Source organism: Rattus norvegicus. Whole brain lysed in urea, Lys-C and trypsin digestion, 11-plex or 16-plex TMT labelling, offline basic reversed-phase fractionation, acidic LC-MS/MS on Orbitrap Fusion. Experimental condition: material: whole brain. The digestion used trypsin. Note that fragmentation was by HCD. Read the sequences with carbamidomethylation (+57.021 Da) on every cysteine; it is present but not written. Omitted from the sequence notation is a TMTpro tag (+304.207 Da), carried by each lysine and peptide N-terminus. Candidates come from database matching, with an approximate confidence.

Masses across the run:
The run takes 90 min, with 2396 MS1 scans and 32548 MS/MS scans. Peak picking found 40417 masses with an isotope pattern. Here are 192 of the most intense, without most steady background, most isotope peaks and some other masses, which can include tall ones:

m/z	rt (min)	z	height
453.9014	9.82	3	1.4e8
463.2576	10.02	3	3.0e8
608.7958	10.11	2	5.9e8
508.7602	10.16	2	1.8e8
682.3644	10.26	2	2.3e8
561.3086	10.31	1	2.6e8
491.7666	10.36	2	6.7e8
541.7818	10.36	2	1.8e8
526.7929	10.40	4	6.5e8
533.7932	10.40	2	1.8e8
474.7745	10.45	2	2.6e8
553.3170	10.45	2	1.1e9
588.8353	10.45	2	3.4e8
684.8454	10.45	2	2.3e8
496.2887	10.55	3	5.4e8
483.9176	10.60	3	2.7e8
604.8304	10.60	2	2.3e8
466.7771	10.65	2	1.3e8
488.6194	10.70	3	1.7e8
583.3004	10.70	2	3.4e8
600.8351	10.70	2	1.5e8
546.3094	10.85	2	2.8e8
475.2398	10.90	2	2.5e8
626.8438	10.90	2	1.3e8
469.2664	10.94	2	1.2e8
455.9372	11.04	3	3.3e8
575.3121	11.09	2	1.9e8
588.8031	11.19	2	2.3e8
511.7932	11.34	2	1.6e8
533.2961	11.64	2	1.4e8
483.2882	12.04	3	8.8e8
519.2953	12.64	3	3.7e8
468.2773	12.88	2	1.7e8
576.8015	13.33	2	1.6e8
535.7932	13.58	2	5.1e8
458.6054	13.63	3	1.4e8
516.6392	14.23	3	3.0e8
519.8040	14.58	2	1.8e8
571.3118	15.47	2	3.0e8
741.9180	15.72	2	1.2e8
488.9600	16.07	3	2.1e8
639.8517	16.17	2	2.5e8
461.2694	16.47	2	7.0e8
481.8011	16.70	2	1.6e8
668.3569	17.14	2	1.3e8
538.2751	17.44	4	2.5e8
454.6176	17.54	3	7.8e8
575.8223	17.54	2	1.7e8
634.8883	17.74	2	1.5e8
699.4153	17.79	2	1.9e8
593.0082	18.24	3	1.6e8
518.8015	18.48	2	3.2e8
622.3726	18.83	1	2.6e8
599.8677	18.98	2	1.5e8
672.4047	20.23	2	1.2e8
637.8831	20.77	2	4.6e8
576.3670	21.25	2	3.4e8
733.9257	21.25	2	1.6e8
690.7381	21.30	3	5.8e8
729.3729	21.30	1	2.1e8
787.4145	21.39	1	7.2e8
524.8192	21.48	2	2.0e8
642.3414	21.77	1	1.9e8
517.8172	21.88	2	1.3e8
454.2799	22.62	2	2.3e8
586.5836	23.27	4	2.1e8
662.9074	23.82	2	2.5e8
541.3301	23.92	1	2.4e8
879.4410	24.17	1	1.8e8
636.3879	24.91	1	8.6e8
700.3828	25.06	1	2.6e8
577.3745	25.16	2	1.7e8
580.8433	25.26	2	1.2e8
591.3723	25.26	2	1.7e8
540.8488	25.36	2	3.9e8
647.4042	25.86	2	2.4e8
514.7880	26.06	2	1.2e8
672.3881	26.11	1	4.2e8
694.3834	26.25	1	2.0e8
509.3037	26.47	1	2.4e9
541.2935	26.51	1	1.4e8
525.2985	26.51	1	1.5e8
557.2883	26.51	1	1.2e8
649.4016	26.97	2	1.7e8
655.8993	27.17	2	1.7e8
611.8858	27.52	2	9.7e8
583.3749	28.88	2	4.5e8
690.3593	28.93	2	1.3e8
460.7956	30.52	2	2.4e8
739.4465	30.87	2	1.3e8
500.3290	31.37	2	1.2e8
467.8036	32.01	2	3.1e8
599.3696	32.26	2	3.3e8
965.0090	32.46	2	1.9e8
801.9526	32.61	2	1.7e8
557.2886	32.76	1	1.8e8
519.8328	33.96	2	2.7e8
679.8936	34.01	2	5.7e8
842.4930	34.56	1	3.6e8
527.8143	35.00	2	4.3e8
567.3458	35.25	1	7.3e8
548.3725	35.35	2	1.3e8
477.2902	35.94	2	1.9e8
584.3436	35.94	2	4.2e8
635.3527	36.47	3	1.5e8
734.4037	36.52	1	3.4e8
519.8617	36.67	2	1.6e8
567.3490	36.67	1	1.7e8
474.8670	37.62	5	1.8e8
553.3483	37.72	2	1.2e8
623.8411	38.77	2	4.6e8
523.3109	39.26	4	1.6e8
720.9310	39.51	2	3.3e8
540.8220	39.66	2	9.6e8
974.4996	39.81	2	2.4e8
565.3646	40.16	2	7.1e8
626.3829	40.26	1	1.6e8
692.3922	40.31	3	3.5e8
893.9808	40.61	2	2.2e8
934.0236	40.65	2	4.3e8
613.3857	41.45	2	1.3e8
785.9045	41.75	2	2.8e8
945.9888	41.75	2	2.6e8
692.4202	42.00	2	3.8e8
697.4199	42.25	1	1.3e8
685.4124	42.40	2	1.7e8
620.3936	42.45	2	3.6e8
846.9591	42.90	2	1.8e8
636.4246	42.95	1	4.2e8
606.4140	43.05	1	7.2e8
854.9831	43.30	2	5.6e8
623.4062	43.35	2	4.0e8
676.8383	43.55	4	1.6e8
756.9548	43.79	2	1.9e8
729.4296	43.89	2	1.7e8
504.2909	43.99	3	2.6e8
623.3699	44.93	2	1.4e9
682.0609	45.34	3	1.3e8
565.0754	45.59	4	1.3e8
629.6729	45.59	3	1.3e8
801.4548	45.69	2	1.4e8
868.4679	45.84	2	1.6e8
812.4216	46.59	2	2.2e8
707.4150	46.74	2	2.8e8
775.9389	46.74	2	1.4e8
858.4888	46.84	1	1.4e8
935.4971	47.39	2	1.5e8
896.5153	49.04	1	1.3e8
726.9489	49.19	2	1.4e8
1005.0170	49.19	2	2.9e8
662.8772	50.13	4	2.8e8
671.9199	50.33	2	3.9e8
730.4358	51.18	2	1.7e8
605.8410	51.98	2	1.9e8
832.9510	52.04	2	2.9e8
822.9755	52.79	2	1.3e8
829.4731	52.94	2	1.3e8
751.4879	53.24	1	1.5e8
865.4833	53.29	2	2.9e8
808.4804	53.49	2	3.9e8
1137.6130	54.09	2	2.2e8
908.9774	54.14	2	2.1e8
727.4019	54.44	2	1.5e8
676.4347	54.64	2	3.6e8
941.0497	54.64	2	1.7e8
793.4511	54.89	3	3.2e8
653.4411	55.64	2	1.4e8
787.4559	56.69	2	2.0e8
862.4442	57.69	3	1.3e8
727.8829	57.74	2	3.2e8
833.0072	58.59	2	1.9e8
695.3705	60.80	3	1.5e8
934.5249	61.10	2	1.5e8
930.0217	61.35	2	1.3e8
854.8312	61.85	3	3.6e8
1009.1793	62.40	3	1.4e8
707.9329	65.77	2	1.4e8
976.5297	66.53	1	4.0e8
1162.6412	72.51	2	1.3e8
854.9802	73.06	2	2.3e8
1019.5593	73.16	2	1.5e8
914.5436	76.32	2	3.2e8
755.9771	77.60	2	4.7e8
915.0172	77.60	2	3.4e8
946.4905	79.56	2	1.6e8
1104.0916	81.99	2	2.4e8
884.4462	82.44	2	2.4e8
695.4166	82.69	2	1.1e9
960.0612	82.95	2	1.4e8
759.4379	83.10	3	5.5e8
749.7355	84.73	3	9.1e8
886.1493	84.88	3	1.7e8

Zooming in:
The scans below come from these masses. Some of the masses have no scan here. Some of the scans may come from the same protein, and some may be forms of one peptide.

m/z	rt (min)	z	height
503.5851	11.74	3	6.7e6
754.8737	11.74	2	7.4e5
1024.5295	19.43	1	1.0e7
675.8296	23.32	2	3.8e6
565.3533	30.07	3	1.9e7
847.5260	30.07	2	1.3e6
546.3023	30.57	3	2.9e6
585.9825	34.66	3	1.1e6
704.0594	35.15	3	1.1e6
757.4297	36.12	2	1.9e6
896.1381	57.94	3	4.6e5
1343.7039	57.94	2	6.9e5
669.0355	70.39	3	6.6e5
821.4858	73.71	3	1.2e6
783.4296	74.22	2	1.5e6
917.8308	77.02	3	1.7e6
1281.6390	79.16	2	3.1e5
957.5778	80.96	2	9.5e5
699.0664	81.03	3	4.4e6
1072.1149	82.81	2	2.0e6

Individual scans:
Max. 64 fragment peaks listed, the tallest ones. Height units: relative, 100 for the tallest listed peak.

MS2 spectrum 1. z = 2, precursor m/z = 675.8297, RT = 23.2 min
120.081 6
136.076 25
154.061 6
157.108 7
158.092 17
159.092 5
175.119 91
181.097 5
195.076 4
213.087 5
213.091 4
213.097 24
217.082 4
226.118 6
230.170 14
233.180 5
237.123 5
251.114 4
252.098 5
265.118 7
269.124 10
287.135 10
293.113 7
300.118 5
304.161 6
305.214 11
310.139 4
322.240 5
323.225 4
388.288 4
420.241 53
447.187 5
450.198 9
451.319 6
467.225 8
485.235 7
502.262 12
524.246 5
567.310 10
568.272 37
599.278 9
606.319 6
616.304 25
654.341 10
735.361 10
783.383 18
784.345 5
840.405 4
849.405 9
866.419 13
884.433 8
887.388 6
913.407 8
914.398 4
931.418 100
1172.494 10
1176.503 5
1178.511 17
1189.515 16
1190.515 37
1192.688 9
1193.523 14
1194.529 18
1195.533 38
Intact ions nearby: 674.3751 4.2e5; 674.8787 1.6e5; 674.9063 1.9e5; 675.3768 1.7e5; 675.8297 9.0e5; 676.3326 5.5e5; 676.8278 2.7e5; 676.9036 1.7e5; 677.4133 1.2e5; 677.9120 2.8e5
Shortlist:
1) DFSETYER	0.99
From: Protein HEXIM1 (Hexim1, Q5M9G1)
Fragment matches:
120.081 6 immonium F
136.076 25 immonium Y
154.061 6 ?
157.108 7 y1-H2O
158.092 17 y1-NH3
159.092 5 ?
175.119 91 y1
181.097 5 ?
195.076 4 ?
213.087 5 ?
213.091 4 ?
213.097 24 ?
217.082 4 internal SE
226.118 6 ?
230.170 14 ?
233.180 5 ?
237.123 5 internal TY-CO
251.114 4 ?
252.098 5 ?
265.118 7 internal TY
269.124 10 ?
287.135 10 y2-NH3
293.113 7 internal YE
300.118 5 ?
304.161 6 y2
305.214 11 tag ion
310.139 4 ?
322.240 5 ?
323.225 4 ?
388.288 4 ?
420.241 53 b1
447.187 5 ?
450.198 9 y3-NH3
451.319 6 ?
467.225 8 y3
485.235 7 ?
502.262 12 ?
524.246 5 ?
567.310 10 b2
568.272 37 y4
599.278 9 ?
606.319 6 ?
616.304 25 ?
654.341 10 b3
735.361 10 ?
783.383 18 b4
784.345 5 y6
840.405 4 ?
849.405 9 ?
866.419 13 b5-H2O
884.433 8 b5
887.388 6 ?
913.407 8 y7-H2O
914.398 4 ?
931.418 100 y7
1172.494 10 ?
1176.503 5 ?
1178.511 17 ?
1189.515 16 ?
1190.515 37 ?
1192.688 9 ?
1193.523 14 ?
1194.529 18 ?
1195.533 38 ?

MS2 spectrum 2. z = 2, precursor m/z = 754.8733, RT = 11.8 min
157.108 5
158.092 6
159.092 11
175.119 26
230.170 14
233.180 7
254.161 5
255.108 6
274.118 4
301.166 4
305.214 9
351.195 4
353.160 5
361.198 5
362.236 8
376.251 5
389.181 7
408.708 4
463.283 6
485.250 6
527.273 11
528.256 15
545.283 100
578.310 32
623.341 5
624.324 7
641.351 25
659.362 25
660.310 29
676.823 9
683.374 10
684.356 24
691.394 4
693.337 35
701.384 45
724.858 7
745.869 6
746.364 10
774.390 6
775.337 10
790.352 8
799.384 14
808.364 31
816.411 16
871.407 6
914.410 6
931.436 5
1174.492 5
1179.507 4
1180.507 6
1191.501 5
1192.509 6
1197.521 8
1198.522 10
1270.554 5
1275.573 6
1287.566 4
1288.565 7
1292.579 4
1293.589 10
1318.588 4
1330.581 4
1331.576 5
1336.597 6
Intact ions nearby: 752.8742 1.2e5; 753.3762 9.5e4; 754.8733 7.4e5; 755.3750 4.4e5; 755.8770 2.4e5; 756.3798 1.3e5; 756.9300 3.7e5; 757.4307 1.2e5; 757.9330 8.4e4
Shortlist:
1) GTDDDRPSWR	0.99
From: Eukaryotic translation initiation factor 3 subunit A (Eif3a, Q1JU68)
Fragment matches:
157.108 5 y1-H2O
158.092 6 y1-NH3
159.092 11 immonium W
175.119 26 y1
230.170 14 ?
233.180 7 ?
254.161 5 internal RP
255.108 6 ?
274.118 4 internal SW
301.166 4 ?
305.214 9 tag ion
351.195 4 y5²⁺
353.160 5 ?
361.198 5 y2
362.236 8 b1
376.251 5 ?
389.181 7 ?
408.708 4 y6²⁺
463.283 6 b2
485.250 6 ?
527.273 11 y4-H2O
528.256 15 y4-NH3
545.283 100 y4
578.310 32 b3
623.341 5 ?
624.324 7 ?
641.351 25 ?
659.362 25 ?
660.310 29 ?
676.823 9 ?
683.374 10 y5-H2O
684.356 24 y5-NH3
691.394 4 ?
693.337 35 b4
701.384 45 y5
724.858 7 ?
745.869 6 prec-H2O²⁺
746.364 10 prec-NH3²⁺
774.390 6 ?
775.337 10 ?
790.352 8 b5-H2O
799.384 14 y6-NH3
808.364 31 b5
816.411 16 y6
871.407 6 ?
914.410 6 y7-NH3
931.436 5 y7
1174.492 5 ?
1179.507 4 ?
1180.507 6 ?
1191.501 5 ?
1192.509 6 ?
1197.521 8 ?
1198.522 10 ?
1270.554 5 ?
1275.573 6 ?
1287.566 4 ?
1288.565 7 ?
1292.579 4 ?
1293.589 10 ?
1318.588 4 ?
1330.581 4 ?
1331.576 5 ?
1336.597 6 ?

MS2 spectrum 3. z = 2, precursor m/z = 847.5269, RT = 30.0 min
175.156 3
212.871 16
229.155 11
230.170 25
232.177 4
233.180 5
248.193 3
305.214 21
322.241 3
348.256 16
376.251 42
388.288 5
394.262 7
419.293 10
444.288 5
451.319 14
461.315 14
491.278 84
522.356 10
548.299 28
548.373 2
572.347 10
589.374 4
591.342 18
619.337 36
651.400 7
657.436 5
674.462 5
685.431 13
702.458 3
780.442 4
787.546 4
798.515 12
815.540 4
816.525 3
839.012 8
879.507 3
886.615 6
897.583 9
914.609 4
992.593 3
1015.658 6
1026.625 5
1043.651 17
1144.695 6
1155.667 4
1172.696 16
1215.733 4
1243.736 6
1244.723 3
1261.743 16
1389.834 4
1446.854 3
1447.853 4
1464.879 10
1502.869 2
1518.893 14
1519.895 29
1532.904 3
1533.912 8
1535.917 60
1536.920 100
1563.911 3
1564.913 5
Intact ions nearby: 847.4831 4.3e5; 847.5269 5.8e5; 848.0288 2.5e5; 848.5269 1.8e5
Shortlist:
1) RQIIVEEAK	0.99
From: Cofilin 2, muscle (Predicted), isoform CRA_b (Cfl2, A6HBL2)
Fragment matches:
175.156 3 ?
212.871 16 ?
229.155 11 ?
230.170 25 ?
232.177 4 ?
233.180 5 ?
248.193 3 ?
305.214 21 tag ion
322.241 3 ?
348.256 16 ?
376.251 42 ?
388.288 5 ?
394.262 7 ?
419.293 10 ?
444.288 5 ?
451.319 14 y1
461.315 14 b1
491.278 84 ?
522.356 10 y2
548.299 28 ?
548.373 2 ?
572.347 10 b2-NH3
589.374 4 b2
591.342 18 ?
619.337 36 ?
651.400 7 y3
657.436 5 ?
674.462 5 a3
685.431 13 b3-NH3
702.458 3 b3
780.442 4 y4
787.546 4 a4
798.515 12 b4-NH3
815.540 4 b4
816.525 3 ?
839.012 8 prec-NH3²⁺
879.507 3 y5
886.615 6 a5
897.583 9 b5-NH3
914.609 4 b5
992.593 3 y6
1015.658 6 a6
1026.625 5 b6-NH3
1043.651 17 b6
1144.695 6 a7
1155.667 4 b7-NH3
1172.696 16 b7
1215.733 4 y8-H2O
1243.736 6 b8
1244.723 3 ?
1261.743 16 ?
1389.834 4 ?
1446.854 3 ?
1447.853 4 ?
1464.879 10 ?
1502.869 2 ?
1518.893 14 ?
1519.895 29 ?
1532.904 3 ?
1533.912 8 ?
1535.917 60 ?
1536.920 100 ?
1563.911 3 ?
1564.913 5 ?

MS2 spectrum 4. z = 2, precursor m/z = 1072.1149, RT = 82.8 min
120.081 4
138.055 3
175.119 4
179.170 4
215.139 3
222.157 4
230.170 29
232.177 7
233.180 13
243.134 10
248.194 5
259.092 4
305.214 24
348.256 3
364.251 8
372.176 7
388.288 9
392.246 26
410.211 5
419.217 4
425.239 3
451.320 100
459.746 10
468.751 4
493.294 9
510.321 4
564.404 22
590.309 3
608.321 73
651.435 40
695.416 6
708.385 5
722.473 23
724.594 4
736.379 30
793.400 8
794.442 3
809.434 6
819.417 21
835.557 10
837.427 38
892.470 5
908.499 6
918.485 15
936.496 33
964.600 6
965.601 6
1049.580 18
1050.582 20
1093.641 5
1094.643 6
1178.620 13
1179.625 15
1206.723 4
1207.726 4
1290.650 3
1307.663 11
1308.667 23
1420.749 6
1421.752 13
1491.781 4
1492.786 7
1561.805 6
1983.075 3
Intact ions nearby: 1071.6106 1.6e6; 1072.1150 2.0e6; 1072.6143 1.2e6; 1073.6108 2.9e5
Shortlist:
1) STDQTVLEELASIK with an M+1 precursor	0.90
Fragment matches:
120.081 4 ?
138.055 3 ?
175.119 4 ?
179.170 4 ?
215.139 3 internal LE-CO
222.157 4 ?
230.170 29 ?
232.177 7 ?
233.180 13 ?
243.134 10 internal LE
248.194 5 ?
259.092 4 internal EE
305.214 24 tag ion
348.256 3 ?
364.251 8 a1
372.176 7 internal LEE
388.288 9 ?
392.246 26 b1
410.211 5 ?
419.217 4 ?
425.239 3 ?
451.320 100 y1
459.746 10 ?
468.751 4 ?
493.294 9 b2
510.321 4 ?
564.404 22 y2
590.309 3 b3-H2O
608.321 73 b3
651.435 40 y3
695.416 6 y10-NH3²⁺
708.385 5 a4
722.473 23 y4
724.594 4 ?
736.379 30 b4
793.400 8 ?
794.442 3 ?
809.434 6 a5
819.417 21 b5-H2O
835.557 10 y5
837.427 38 b5
892.470 5 ?
908.499 6 a6
918.485 15 b6-H2O
936.496 33 b6
964.600 6 y6
965.601 6 y6 13C
1049.580 18 b7
1050.582 20 b7 13C
1093.641 5 y7
1094.643 6 y7 13C
1178.620 13 b8
1179.625 15 b8 13C
1206.723 4 y8
1207.726 4 y8 13C
1290.650 3 ?
1307.663 11 b9
1308.667 23 b9 13C
1420.749 6 b10
1421.752 13 b10 13C
1491.781 4 b11
1492.786 7 b11 13C
1561.805 6 ?
1983.075 3 ?

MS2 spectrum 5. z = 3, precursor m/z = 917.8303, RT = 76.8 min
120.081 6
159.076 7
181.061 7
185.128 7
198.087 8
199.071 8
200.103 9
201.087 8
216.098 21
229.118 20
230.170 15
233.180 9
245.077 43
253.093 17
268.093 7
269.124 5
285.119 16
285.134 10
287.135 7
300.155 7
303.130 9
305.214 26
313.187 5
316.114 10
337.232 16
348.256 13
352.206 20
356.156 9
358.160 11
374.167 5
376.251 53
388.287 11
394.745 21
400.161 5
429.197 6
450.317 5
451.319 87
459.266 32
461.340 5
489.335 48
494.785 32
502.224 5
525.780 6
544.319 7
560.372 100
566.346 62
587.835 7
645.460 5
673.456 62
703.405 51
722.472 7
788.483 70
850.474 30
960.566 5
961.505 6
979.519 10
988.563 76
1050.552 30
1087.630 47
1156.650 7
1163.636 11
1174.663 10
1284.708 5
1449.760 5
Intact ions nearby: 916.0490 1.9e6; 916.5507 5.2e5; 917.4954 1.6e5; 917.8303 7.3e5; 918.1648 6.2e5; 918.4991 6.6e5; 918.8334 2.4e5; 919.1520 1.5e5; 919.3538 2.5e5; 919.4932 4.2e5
Shortlist:
1) ALALDEAVSQSAQIAEFHDK	0.99
From: Microtubule-actin cross-linking factor 1 (Macf1, D3ZHV2)
Fragment matches:
120.081 6 immonium F
159.076 7 internal SA
181.061 7 ?
185.128 7 internal LA
198.087 8 internal SQ-H2O
199.071 8 ?
200.103 9 internal AQ
201.087 8 internal EA
216.098 21 internal SQ
229.118 20 internal LD
230.170 15 ?
233.180 9 ?
245.077 43 internal DE
253.093 17 internal HD
268.093 7 ?
269.124 5 internal QSA-H2O
285.119 16 internal SQS-H2O
285.134 10 internal FH
287.135 7 internal QSA
300.155 7 internal ALD
303.130 9 internal SQS
305.214 26 tag ion
313.187 5 internal AQI
316.114 10 internal DEA
337.232 16 ?
348.256 13 a1
352.206 20 y3²⁺
356.156 9 ?
358.160 11 internal LDE
374.167 5 internal SQSA
376.251 53 b1
388.287 11 ?
394.745 21 ?
400.161 5 internal FHD
429.197 6 internal ALDE
450.317 5 ?
451.319 87 y1
459.266 32 ?
461.340 5 a2
489.335 48 b2
494.785 32 ?
502.224 5 ?
525.780 6 y6²⁺
544.319 7 ?
560.372 100 b3
566.346 62 y2
587.835 7 ?
645.460 5 a4
673.456 62 b4
703.405 51 y3
722.472 7 ?
788.483 70 b5
850.474 30 y4
960.566 5 a7
961.505 6 y5-H2O
979.519 10 y5
988.563 76 b7
1050.552 30 y6
1087.630 47 b8
1156.650 7 b9-H2O
1163.636 11 y7
1174.663 10 b9
1284.708 5 b10-H2O
1449.760 5 y10

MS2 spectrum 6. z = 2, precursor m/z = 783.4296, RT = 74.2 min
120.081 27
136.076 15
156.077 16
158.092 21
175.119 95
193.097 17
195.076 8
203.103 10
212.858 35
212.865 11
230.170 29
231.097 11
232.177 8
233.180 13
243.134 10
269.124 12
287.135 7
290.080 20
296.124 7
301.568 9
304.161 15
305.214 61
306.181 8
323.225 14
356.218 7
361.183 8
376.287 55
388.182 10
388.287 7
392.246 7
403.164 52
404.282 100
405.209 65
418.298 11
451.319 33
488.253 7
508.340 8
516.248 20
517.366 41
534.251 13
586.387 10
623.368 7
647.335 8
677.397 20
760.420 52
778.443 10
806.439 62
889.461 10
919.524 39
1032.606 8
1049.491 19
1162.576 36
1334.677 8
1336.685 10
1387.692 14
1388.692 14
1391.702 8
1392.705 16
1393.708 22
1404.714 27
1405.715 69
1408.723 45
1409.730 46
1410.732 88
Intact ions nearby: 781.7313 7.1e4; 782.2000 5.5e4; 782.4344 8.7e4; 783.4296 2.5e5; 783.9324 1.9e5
Shortlist:
1) VICELLETER	0.99
From: TIAM Rac1 associated GEF 1 (Tiam1, A0ABK0LCY7)
Fragment matches:
120.081 27 ?
136.076 15 ?
156.077 16 ?
158.092 21 y1-NH3
175.119 95 y1
193.097 17 ?
195.076 8 ?
203.103 10 internal ET-CO
212.858 35 ?
212.865 11 ?
230.170 29 ?
231.097 11 internal ET
232.177 8 ?
233.180 13 ?
243.134 10 internal EL
269.124 12 ?
287.135 7 y2-NH3
290.080 20 internal CE
296.124 7 ?
301.568 9 ?
304.161 15 y2
305.214 61 tag ion
306.181 8 ?
323.225 14 ?
356.218 7 internal ELL
361.183 8 ?
376.287 55 a1
388.182 10 y3-NH3
388.287 7 ?
392.246 7 ?
403.164 52 internal ICE
404.282 100 b1
405.209 65 y3
418.298 11 ?
451.319 33 ?
488.253 7 ?
508.340 8 ?
516.248 20 internal ICEL
517.366 41 b2
534.251 13 y4
586.387 10 ?
623.368 7 ?
647.335 8 y5
677.397 20 b3
760.420 52 y6
778.443 10 a4
806.439 62 b4
889.461 10 y7
919.524 39 b5
1032.606 8 b6
1049.491 19 y8
1162.576 36 y9
1334.677 8 ?
1336.685 10 ?
1387.692 14 ?
1388.692 14 ?
1391.702 8 ?
1392.705 16 ?
1393.708 22 ?
1404.714 27 ?
1405.715 69 ?
1408.723 45 ?
1409.730 46 ?
1410.732 88 ?

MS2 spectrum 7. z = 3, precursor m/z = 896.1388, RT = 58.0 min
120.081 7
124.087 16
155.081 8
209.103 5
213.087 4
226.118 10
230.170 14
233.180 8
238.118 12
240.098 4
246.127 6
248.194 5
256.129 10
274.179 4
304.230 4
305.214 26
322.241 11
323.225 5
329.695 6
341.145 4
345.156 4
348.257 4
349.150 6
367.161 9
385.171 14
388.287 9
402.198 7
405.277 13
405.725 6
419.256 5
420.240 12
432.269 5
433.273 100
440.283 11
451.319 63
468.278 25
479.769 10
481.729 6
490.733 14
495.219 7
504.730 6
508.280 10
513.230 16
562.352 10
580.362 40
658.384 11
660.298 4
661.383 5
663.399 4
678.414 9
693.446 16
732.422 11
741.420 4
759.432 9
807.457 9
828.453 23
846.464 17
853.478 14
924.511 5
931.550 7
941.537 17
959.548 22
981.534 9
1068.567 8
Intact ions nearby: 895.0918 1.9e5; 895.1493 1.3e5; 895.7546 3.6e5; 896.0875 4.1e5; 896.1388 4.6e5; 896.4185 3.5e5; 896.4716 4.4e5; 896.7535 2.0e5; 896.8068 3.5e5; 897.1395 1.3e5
Shortlist:
1) QPQTSLPGTEQFSGACLEK	0.99
From: Microtubule-actin cross-linking factor 1 (Macf1, D3ZHV2)
Fragment matches:
120.081 7 immonium F
124.087 16 ?
155.081 8 internal PG
209.103 5 ?
213.087 4 ?
226.118 10 internal PQ
230.170 14 ?
233.180 8 ?
238.118 12 internal PGT-H2O
240.098 4 ?
246.127 6 ?
248.194 5 ?
256.129 10 internal PGT
274.179 4 ?
304.230 4 ?
305.214 26 tag ion
322.241 11 ?
323.225 5 ?
329.695 6 ?
341.145 4 ?
345.156 4 ?
348.257 4 ?
349.150 6 ?
367.161 9 ?
385.171 14 internal PGTE
388.287 9 ?
402.198 7 ?
405.277 13 a1
405.725 6 ?
419.256 5 ?
420.240 12 ?
432.269 5 ?
433.273 100 b1
440.283 11 ?
451.319 63 y1
468.278 25 ?
479.769 10 ?
481.729 6 ?
490.733 14 ?
495.219 7 ?
504.730 6 ?
508.280 10 ?
513.230 16 internal PGTEQ
562.352 10 y2-H2O
580.362 40 y2
658.384 11 b3
660.298 4 internal PGTEQF
661.383 5 ?
663.399 4 ?
678.414 9 ?
693.446 16 y3
732.422 11 ?
741.420 4 b4-H2O
759.432 9 b4
807.457 9 ?
828.453 23 b5-H2O
846.464 17 b5
853.478 14 y4
924.511 5 y5
931.550 7 a6
941.537 17 b6-H2O
959.548 22 b6
981.534 9 y6
1068.567 8 y7

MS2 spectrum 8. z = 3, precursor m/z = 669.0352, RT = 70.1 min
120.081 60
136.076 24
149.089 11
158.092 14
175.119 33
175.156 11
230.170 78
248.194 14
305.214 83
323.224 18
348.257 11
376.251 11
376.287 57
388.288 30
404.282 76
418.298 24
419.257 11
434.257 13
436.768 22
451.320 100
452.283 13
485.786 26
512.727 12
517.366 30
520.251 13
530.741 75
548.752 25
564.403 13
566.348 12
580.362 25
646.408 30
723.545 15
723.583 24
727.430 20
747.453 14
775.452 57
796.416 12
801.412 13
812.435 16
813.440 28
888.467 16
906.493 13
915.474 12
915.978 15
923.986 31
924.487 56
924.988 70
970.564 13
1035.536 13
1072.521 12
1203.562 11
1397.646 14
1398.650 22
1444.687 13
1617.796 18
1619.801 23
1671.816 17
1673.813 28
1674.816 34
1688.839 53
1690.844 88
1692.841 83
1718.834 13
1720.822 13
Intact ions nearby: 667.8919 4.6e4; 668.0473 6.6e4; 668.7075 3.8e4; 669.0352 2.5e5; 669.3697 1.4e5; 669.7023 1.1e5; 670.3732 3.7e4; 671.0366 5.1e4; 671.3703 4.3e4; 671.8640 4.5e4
Shortlist:
1) VLEEMESRFEK	0.99
From: Protein lin-7 homolog C (Lin7c, Q792I0)
Fragment matches:
120.081 60 immonium F
136.076 24 ?
149.089 11 ?
158.092 14 ?
175.119 33 ?
175.156 11 ?
230.170 78 ?
248.194 14 ?
305.214 83 tag ion
323.224 18 ?
348.257 11 ?
376.251 11 ?
376.287 57 a1
388.288 30 ?
404.282 76 b1
418.298 24 ?
419.257 11 ?
434.257 13 ?
436.768 22 ?
451.320 100 y1
452.283 13 ?
485.786 26 y5²⁺
512.727 12 ?
517.366 30 b2
520.251 13 internal ESRF
530.741 75 ?
548.752 25 ?
564.403 13 ?
566.348 12 ?
580.362 25 y2
646.408 30 b3
723.545 15 ?
723.583 24 ?
727.430 20 y3
747.453 14 a4
775.452 57 b4
796.416 12 ?
801.412 13 y10²⁺
812.435 16 ?
813.440 28 ?
888.467 16 ?
906.493 13 b5
915.474 12 ?
915.978 15 ?
923.986 31 ?
924.487 56 ?
924.988 70 ?
970.564 13 y5
1035.536 13 b6
1072.521 12 ?
1203.562 11 ?
1397.646 14 ?
1398.650 22 ?
1444.687 13 ?
1617.796 18 ?
1619.801 23 ?
1671.816 17 ?
1673.813 28 ?
1674.816 34 ?
1688.839 53 ?
1690.844 88 ?
1692.841 83 ?
1718.834 13 ?
1720.822 13 ?

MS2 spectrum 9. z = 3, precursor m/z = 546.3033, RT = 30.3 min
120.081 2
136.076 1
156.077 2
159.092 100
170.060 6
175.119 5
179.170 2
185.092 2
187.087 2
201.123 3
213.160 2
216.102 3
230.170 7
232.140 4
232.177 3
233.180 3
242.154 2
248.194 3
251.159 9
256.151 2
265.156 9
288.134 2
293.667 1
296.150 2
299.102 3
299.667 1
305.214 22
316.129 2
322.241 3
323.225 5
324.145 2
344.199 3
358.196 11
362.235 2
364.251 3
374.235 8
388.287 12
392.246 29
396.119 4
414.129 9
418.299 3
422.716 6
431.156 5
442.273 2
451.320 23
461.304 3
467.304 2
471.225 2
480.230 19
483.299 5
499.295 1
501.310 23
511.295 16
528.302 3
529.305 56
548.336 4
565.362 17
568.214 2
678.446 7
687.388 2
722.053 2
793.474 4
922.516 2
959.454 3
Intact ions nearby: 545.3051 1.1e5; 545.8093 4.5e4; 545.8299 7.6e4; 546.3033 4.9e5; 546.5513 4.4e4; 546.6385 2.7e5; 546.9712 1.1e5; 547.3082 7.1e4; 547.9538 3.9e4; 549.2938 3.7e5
Shortlist:
1) SHWEDLNK	0.99
From: Microtubule-actin cross-linking factor 1 (Macf1, D3ZHV2)
Fragment matches:
120.081 2 ?
136.076 1 ?
156.077 2 ?
159.092 100 immonium W
170.060 6 ?
175.119 5 ?
179.170 2 ?
185.092 2 ?
187.087 2 ?
201.123 3 ?
213.160 2 ?
216.102 3 ?
230.170 7 ?
232.140 4 ?
232.177 3 ?
233.180 3 ?
242.154 2 ?
248.194 3 ?
251.159 9 ?
256.151 2 b2-H2O²⁺
265.156 9 b2²⁺
288.134 2 internal WE-CO
293.667 1 ?
296.150 2 internal HW-CO
299.102 3 ?
299.667 1 ?
305.214 22 tag ion
316.129 2 internal WE
322.241 3 ?
323.225 5 ?
324.145 2 internal HW
344.199 3 ?
358.196 11 b3²⁺
362.235 2 ?
364.251 3 a1
374.235 8 ?
388.287 12 ?
392.246 29 b1
396.119 4 ?
414.129 9 ?
418.299 3 ?
422.716 6 b4²⁺
431.156 5 internal WED
442.273 2 ?
451.320 23 y1
461.304 3 ?
467.304 2 ?
471.225 2 b5-H2O²⁺
480.230 19 b5²⁺
483.299 5 ?
499.295 1 ?
501.310 23 a2
511.295 16 b2-H2O
528.302 3 ?
529.305 56 b2
548.336 4 y2-NH3
565.362 17 y2
568.214 2 internal HWED
678.446 7 y3
687.388 2 a3
722.053 2 ?
793.474 4 y4
922.516 2 y5
959.454 3 b5

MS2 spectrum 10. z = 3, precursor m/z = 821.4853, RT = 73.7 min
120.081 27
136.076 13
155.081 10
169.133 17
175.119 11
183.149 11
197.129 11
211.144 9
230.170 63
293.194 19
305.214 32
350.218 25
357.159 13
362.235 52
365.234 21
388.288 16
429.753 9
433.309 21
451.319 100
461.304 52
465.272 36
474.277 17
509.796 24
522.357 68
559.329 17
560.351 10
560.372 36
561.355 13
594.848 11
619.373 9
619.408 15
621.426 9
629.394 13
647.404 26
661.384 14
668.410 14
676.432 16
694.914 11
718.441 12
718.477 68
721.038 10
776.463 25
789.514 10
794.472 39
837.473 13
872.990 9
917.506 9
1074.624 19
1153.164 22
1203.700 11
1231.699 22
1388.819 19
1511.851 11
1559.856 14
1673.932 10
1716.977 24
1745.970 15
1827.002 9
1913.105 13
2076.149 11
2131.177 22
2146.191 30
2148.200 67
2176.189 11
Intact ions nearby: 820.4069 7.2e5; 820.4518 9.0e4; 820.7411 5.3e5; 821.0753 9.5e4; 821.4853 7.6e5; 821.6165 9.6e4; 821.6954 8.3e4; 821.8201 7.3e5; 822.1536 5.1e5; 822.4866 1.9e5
Shortlist:
1) GVVSFPIRVEPGMAPVAK	0.99
From: Alpha-1-macroglobulin (A1m, Q63041)
Fragment matches:
120.081 27 immonium F
136.076 13 ?
155.081 10 internal PG
169.133 17 internal PV-CO
175.119 11 ?
183.149 11 internal PI-CO
197.129 11 internal PV
211.144 9 internal PI
230.170 63 ?
293.194 19 ?
305.214 32 tag ion
350.218 25 ?
357.159 13 internal PGMA
362.235 52 b1
365.234 21 ?
388.288 16 ?
429.753 9 ?
433.309 21 a2
451.319 100 y1
461.304 52 b2
465.272 36 ?
474.277 17 ?
509.796 24 ?
522.357 68 y2
559.329 17 ?
560.351 10 ?
560.372 36 b3
561.355 13 ?
594.848 11 ?
619.373 9 ?
619.408 15 a4
621.426 9 y3
629.394 13 b4-H2O
647.404 26 b4
661.384 14 ?
668.410 14 ?
676.432 16 ?
694.914 11 b10²⁺
718.441 12 ?
718.477 68 y4
721.038 10 ?
776.463 25 b5-H2O
789.514 10 y5
794.472 39 b5
837.473 13 b13²⁺
872.990 9 b14²⁺
917.506 9 ?
1074.624 19 y8
1153.164 22 ?
1203.700 11 ?
1231.699 22 ?
1388.819 19 b10
1511.851 11 ?
1559.856 14 ?
1673.932 10 b13
1716.977 24 ?
1745.970 15 ?
1827.002 9 ?
1913.105 13 ?
2076.149 11 ?
2131.177 22 ?
2146.191 30 ?
2148.200 67 ?
2176.189 11 ?

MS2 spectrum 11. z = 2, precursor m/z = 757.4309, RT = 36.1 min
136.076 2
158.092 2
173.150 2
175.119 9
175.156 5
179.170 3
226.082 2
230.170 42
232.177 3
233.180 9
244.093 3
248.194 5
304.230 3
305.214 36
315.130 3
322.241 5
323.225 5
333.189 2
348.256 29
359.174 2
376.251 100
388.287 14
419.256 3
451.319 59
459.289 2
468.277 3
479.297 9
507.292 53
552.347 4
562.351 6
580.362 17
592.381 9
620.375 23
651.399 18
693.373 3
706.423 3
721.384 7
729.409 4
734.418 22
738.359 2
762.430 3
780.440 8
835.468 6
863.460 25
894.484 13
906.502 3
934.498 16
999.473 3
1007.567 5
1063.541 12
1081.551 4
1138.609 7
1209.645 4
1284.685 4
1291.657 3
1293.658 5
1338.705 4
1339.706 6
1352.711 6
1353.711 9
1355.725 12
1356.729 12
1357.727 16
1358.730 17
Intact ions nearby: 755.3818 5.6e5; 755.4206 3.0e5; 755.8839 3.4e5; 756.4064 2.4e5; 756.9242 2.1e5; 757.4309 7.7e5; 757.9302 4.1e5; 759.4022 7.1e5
Shortlist:
1) AMLNEAEK	0.99
From: Microtubule-actin cross-linking factor 1 (Macf1, D3ZHV2)
Fragment matches:
136.076 2 ?
158.092 2 ?
173.150 2 ?
175.119 9 ?
175.156 5 ?
179.170 3 ?
226.082 2 internal NE-H2O
230.170 42 ?
232.177 3 ?
233.180 9 ?
244.093 3 internal NE
248.194 5 ?
304.230 3 ?
305.214 36 tag ion
315.130 3 internal NEA
322.241 5 ?
323.225 5 ?
333.189 2 ?
348.256 29 a1
359.174 2 internal MLN
376.251 100 b1
388.287 14 ?
419.256 3 ?
451.319 59 y1
459.289 2 ?
468.277 3 ?
479.297 9 a2
507.292 53 b2
552.347 4 ?
562.351 6 y2-H2O
580.362 17 y2
592.381 9 a3
620.375 23 b3
651.399 18 y3
693.373 3 ?
706.423 3 a4
721.384 7 ?
729.409 4 ?
734.418 22 b4
738.359 2 ?
762.430 3 y4-H2O
780.440 8 y4
835.468 6 a5
863.460 25 b5
894.484 13 y5
906.502 3 a6
934.498 16 b6
999.473 3 ?
1007.567 5 y6
1063.541 12 b7
1081.551 4 ?
1138.609 7 y7
1209.645 4 ?
1284.685 4 ?
1291.657 3 ?
1293.658 5 ?
1338.705 4 ?
1339.706 6 ?
1352.711 6 ?
1353.711 9 ?
1355.725 12 ?
1356.729 12 ?
1357.727 16 ?
1358.730 17 ?

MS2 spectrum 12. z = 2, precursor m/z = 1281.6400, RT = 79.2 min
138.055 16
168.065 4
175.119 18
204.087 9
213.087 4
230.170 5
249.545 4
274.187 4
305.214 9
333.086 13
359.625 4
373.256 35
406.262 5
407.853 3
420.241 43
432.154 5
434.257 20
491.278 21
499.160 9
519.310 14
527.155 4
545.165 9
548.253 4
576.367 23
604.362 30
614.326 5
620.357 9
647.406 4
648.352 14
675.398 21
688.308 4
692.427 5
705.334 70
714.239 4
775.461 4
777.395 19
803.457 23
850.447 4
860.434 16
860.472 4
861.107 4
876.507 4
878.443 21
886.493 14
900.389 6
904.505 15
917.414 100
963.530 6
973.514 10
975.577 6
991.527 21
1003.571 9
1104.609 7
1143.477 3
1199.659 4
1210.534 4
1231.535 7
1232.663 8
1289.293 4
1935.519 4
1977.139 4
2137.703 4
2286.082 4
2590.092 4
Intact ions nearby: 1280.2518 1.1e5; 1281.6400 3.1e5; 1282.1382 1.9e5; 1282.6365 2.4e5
Shortlist:
1) DVEETLLQVAQDPDCGDVVR	0.99
From: Phosphatidate cytidylyltransferase, mitochondrial (Tamm41, D3ZKT0)
Fragment matches:
138.055 16 ?
168.065 4 ?
175.119 18 y1
204.087 9 ?
213.087 4 internal DP
230.170 5 ?
249.545 4 ?
274.187 4 y2
305.214 9 tag ion
333.086 13 internal DCG
359.625 4 ?
373.256 35 y3
406.262 5 ?
407.853 3 ?
420.241 43 b1
432.154 5 internal CGDV
434.257 20 ?
491.278 21 ?
499.160 9 ?
519.310 14 b2
527.155 4 ?
545.165 9 internal PDCGD
548.253 4 ?
576.367 23 ?
604.362 30 ?
614.326 5 ?
620.357 9 a3
647.406 4 ?
648.352 14 b3
675.398 21 ?
688.308 4 y6-NH3
692.427 5 ?
705.334 70 y6
714.239 4 ?
775.461 4 ?
777.395 19 b4
803.457 23 ?
850.447 4 a5
860.434 16 b5-H2O
860.472 4 ?
861.107 4 ?
876.507 4 ?
878.443 21 b5
886.493 14 ?
900.389 6 y8-NH3
904.505 15 ?
917.414 100 y8
963.530 6 a6
973.514 10 b6-H2O
975.577 6 ?
991.527 21 b6
1003.571 9 ?
1104.609 7 b7
1143.477 3 y10-NH3
1199.659 4 ?
1210.534 4 ?
1231.535 7 y11
1232.663 8 b8
1289.293 4 ?
1935.519 4 ?
1977.139 4 ?
2137.703 4 ?
2286.082 4 ?
2590.092 4 ?

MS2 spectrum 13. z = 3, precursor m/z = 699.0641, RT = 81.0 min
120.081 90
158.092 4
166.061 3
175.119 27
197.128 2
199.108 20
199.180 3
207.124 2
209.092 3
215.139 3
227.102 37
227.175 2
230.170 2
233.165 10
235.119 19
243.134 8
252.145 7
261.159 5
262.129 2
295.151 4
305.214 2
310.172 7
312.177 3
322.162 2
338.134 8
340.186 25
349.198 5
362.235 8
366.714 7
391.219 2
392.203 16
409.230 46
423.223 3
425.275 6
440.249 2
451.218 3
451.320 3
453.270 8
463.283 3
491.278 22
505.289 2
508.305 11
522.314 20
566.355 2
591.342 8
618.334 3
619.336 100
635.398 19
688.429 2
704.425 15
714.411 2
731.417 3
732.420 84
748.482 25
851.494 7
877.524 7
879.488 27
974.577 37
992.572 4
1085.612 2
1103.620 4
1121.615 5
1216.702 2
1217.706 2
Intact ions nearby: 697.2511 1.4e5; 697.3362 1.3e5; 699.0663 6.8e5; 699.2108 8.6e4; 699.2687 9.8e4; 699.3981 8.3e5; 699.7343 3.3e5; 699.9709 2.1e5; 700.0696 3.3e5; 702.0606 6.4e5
Shortlist:
1) GEQLFLEPELIIPHR	0.99
From: Sphingomyelin phosphodiesterase 4 (Smpd4, A0A8I6B4V4)
Fragment matches:
120.081 90 immonium F
158.092 4 y1-NH3
166.061 3 ?
175.119 27 y1
197.128 2 ?
199.108 20 internal EP-CO
199.180 3 internal LI-CO
207.124 2 internal PH-CO
209.092 3 internal EP-H2O
215.139 3 internal LE-CO
227.102 37 internal EP
227.175 2 internal LI
230.170 2 ?
233.165 10 internal LF-CO
235.119 19 internal PH
243.134 8 internal LE
252.145 7 ?
261.159 5 internal LF
262.129 2 ?
295.151 4 y2-NH3
305.214 2 tag ion
310.172 7 ?
312.177 3 y2
322.162 2 ?
338.134 8 ?
340.186 25 internal LEP
349.198 5 ?
362.235 8 b1
366.714 7 ?
391.219 2 y3-H2O
392.203 16 y3-NH3
409.230 46 y3
423.223 3 ?
425.275 6 ?
440.249 2 ?
451.218 3 ?
451.320 3 ?
453.270 8 internal PELI
463.283 3 a2
491.278 22 b2
505.289 2 y4-NH3
508.305 11 ?
522.314 20 y4
566.355 2 internal PELII
591.342 8 a3
618.334 3 ?
619.336 100 b3
635.398 19 y5
688.429 2 ?
704.425 15 a4
714.411 2 b4-H2O
731.417 3 ?
732.420 84 b4
748.482 25 y6
851.494 7 a5
877.524 7 y7
879.488 27 b5
974.577 37 y8
992.572 4 b6
1085.612 2 y9-H2O
1103.620 4 y9
1121.615 5 b7
1216.702 2 y10
1217.706 2 y10 13C

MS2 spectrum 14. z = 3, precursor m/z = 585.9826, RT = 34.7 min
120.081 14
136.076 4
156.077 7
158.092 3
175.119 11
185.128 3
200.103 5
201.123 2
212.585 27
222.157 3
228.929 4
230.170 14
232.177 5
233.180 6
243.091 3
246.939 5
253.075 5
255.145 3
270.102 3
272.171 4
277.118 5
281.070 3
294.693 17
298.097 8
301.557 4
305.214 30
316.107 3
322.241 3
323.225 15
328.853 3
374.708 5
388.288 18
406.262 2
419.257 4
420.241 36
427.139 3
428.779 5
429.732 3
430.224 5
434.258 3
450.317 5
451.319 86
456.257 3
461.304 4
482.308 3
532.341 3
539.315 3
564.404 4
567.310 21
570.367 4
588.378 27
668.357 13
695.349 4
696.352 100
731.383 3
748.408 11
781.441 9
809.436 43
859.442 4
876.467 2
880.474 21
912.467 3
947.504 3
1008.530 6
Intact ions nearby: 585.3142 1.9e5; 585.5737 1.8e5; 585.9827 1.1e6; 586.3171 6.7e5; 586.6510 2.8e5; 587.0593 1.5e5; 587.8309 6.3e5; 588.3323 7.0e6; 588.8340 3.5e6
Shortlist:
1) DFELAQCHK	0.99
From: A-kinase anchoring protein 9 (Akap9, A0A0G2K548)
Fragment matches:
120.081 14 immonium F
136.076 4 ?
156.077 7 ?
158.092 3 ?
175.119 11 ?
185.128 3 internal LA
200.103 5 internal AQ
201.123 2 ?
212.585 27 ?
222.157 3 ?
228.929 4 ?
230.170 14 ?
232.177 5 ?
233.180 6 ?
243.091 3 ?
246.939 5 ?
253.075 5 ?
255.145 3 ?
270.102 3 internal CH-CO
272.171 4 ?
277.118 5 internal FE
281.070 3 ?
294.693 17 y2²⁺
298.097 8 internal CH
301.557 4 ?
305.214 30 tag ion
316.107 3 ?
322.241 3 ?
323.225 15 ?
328.853 3 ?
374.708 5 y3²⁺
388.288 18 ?
406.262 2 ?
419.257 4 ?
420.241 36 b1
427.139 3 ?
428.779 5 ?
429.732 3 ?
430.224 5 y4-NH3²⁺
434.258 3 ?
450.317 5 ?
451.319 86 y1
456.257 3 ?
461.304 4 ?
482.308 3 ?
532.341 3 ?
539.315 3 a2
564.404 4 ?
567.310 21 b2
570.367 4 y2-H2O
588.378 27 y2
668.357 13 a3
695.349 4 ?
696.352 100 b3
731.383 3 y3-NH3
748.408 11 y3
781.441 9 a4
809.436 43 b4
859.442 4 y4-NH3
876.467 2 y4
880.474 21 b5
912.467 3 ?
947.504 3 y5
1008.530 6 b6

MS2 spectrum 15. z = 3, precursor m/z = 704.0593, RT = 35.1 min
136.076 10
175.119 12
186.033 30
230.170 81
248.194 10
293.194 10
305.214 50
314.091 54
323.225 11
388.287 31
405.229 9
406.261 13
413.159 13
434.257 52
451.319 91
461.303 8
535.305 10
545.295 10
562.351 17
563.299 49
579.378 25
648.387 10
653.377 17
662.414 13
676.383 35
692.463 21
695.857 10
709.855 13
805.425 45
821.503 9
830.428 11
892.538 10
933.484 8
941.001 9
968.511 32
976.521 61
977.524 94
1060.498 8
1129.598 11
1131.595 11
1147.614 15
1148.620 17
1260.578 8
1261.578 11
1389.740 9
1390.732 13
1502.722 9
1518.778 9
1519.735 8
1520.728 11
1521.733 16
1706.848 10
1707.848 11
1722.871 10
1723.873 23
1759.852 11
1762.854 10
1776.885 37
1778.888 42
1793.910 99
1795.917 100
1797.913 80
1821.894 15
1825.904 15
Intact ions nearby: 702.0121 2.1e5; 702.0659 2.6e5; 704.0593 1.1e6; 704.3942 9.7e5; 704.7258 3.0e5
Shortlist:
1) EELEQREAELQK	0.99
From: Eukaryotic translation initiation factor 3 subunit A (Eif3a, Q1JU68)
Fragment matches:
136.076 10 ?
175.119 12 ?
186.033 30 ?
230.170 81 ?
248.194 10 ?
293.194 10 ?
305.214 50 tag ion
314.091 54 ?
323.225 11 ?
388.287 31 ?
405.229 9 ?
406.261 13 a1
413.159 13 ?
434.257 52 b1
451.319 91 y1
461.303 8 ?
535.305 10 a2
545.295 10 b6²⁺
562.351 17 y2-NH3
563.299 49 b2
579.378 25 y2
648.387 10 a3
653.377 17 y8²⁺
662.414 13 ?
676.383 35 b3
692.463 21 y3
695.857 10 ?
709.855 13 b9²⁺
805.425 45 b4
821.503 9 y4
830.428 11 b11²⁺
892.538 10 y5
933.484 8 b5
941.001 9 ?
968.511 32 ?
976.521 61 ?
977.524 94 ?
1060.498 8 ?
1129.598 11 ?
1131.595 11 ?
1147.614 15 ?
1148.620 17 ?
1260.578 8 ?
1261.578 11 ?
1389.740 9 ?
1390.732 13 ?
1502.722 9 ?
1518.778 9 ?
1519.735 8 ?
1520.728 11 ?
1521.733 16 ?
1706.848 10 ?
1707.848 11 ?
1722.871 10 ?
1723.873 23 ?
1759.852 11 ?
1762.854 10 ?
1776.885 37 ?
1778.888 42 ?
1793.910 99 ?
1795.917 100 ?
1797.913 80 ?
1821.894 15 ?
1825.904 15 ?

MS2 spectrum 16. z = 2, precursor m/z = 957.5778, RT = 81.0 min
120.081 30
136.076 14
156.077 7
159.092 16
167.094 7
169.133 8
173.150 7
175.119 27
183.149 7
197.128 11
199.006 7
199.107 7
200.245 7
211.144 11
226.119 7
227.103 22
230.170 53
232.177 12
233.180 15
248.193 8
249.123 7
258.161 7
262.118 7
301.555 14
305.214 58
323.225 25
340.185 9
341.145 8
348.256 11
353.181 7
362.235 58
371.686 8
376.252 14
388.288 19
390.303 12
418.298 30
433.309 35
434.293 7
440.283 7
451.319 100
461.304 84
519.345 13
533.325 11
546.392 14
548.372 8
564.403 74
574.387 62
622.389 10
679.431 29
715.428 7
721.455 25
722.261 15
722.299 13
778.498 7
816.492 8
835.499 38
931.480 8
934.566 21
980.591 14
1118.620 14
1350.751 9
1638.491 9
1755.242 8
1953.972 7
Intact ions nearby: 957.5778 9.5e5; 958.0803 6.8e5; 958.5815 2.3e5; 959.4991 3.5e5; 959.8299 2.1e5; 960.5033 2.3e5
Shortlist:
1) GVIFNVTTVDLK	0.99
From: Chloride intracellular channel protein 6 (Clic6, Q811Q2)
Fragment matches:
120.081 30 immonium F
136.076 14 ?
156.077 7 ?
159.092 16 ?
167.094 7 ?
169.133 8 ?
173.150 7 ?
175.119 27 ?
183.149 7 ?
197.128 11 ?
199.006 7 ?
199.107 7 ?
200.245 7 ?
211.144 11 ?
226.119 7 ?
227.103 22 ?
230.170 53 ?
232.177 12 ?
233.180 15 ?
248.193 8 ?
249.123 7 ?
258.161 7 ?
262.118 7 internal FN
301.555 14 ?
305.214 58 tag ion
323.225 25 ?
340.185 9 ?
341.145 8 ?
348.256 11 ?
353.181 7 ?
362.235 58 b1
371.686 8 ?
376.252 14 ?
388.288 19 ?
390.303 12 ?
418.298 30 ?
433.309 35 a2
434.293 7 y1-NH3
440.283 7 ?
451.319 100 y1
461.304 84 b2
519.345 13 ?
533.325 11 ?
546.392 14 a3
548.372 8 ?
564.403 74 y2
574.387 62 b3
622.389 10 ?
679.431 29 y3
715.428 7 ?
721.455 25 b4
722.261 15 ?
722.299 13 ?
778.498 7 y4
816.492 8 ?
835.499 38 b5
931.480 8 ?
934.566 21 b6
980.591 14 y6
1118.620 14 ?
1350.751 9 b10
1638.491 9 ?
1755.242 8 ?
1953.972 7 ?

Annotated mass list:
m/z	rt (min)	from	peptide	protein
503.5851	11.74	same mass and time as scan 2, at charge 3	GTDDDRPSWR	Eif3a
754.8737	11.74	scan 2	GTDDDRPSWR	Eif3a
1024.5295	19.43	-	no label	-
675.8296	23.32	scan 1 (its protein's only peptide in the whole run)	DFSETYER	Hexim1 (rests on one peptide)
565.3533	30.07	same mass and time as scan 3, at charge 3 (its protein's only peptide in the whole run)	RQIIVEEAK	Cfl2 (rests on one peptide)
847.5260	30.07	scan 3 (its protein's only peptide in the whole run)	RQIIVEEAK	Cfl2 (rests on one peptide)
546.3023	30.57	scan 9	SHWEDLNK	Macf1
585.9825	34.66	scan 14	DFELAQCHK	Akap9
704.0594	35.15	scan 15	EELEQREAELQK	Eif3a
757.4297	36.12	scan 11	AMLNEAEK	Macf1
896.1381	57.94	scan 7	QPQTSLPGTEQFSGACLEK	Macf1
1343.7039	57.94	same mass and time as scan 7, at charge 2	QPQTSLPGTEQFSGACLEK	Macf1
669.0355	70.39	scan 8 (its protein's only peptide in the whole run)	VLEEMESRFEK	Lin7c (rests on one peptide)
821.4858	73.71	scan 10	GVVSFPIRVEPGMAPVAK	A1m
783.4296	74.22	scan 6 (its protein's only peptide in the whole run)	VICELLETER	Tiam1 (rests on one peptide)
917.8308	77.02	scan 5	ALALDEAVSQSAQIAEFHDK	Macf1
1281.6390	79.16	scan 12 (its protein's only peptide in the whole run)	DVEETLLQVAQDPDCGDVVR	Tamm41 (rests on one peptide)
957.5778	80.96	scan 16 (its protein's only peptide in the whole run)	GVIFNVTTVDLK	Clic6 (rests on one peptide)
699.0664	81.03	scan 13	GEQLFLEPELIIPHR	Smpd4
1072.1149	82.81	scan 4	STDQTVLEELASIK with an M+1 precursor	-

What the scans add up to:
- Scans 2 and 15: 2 peptides of Eukaryotic translation initiation factor 3 subunit A (Eif3a, Q1JU68). These scans cover residues 592-603 and 981-990 of its 1354 residues.
- Scans 5, 7, 9 and 11: 4 peptides of Microtubule-actin cross-linking factor 1 (Macf1, D3ZHV2). These scans cover residues 1701-1719, 2820-2827, 2885-2892 and 3922-3941 of its 5430 residues.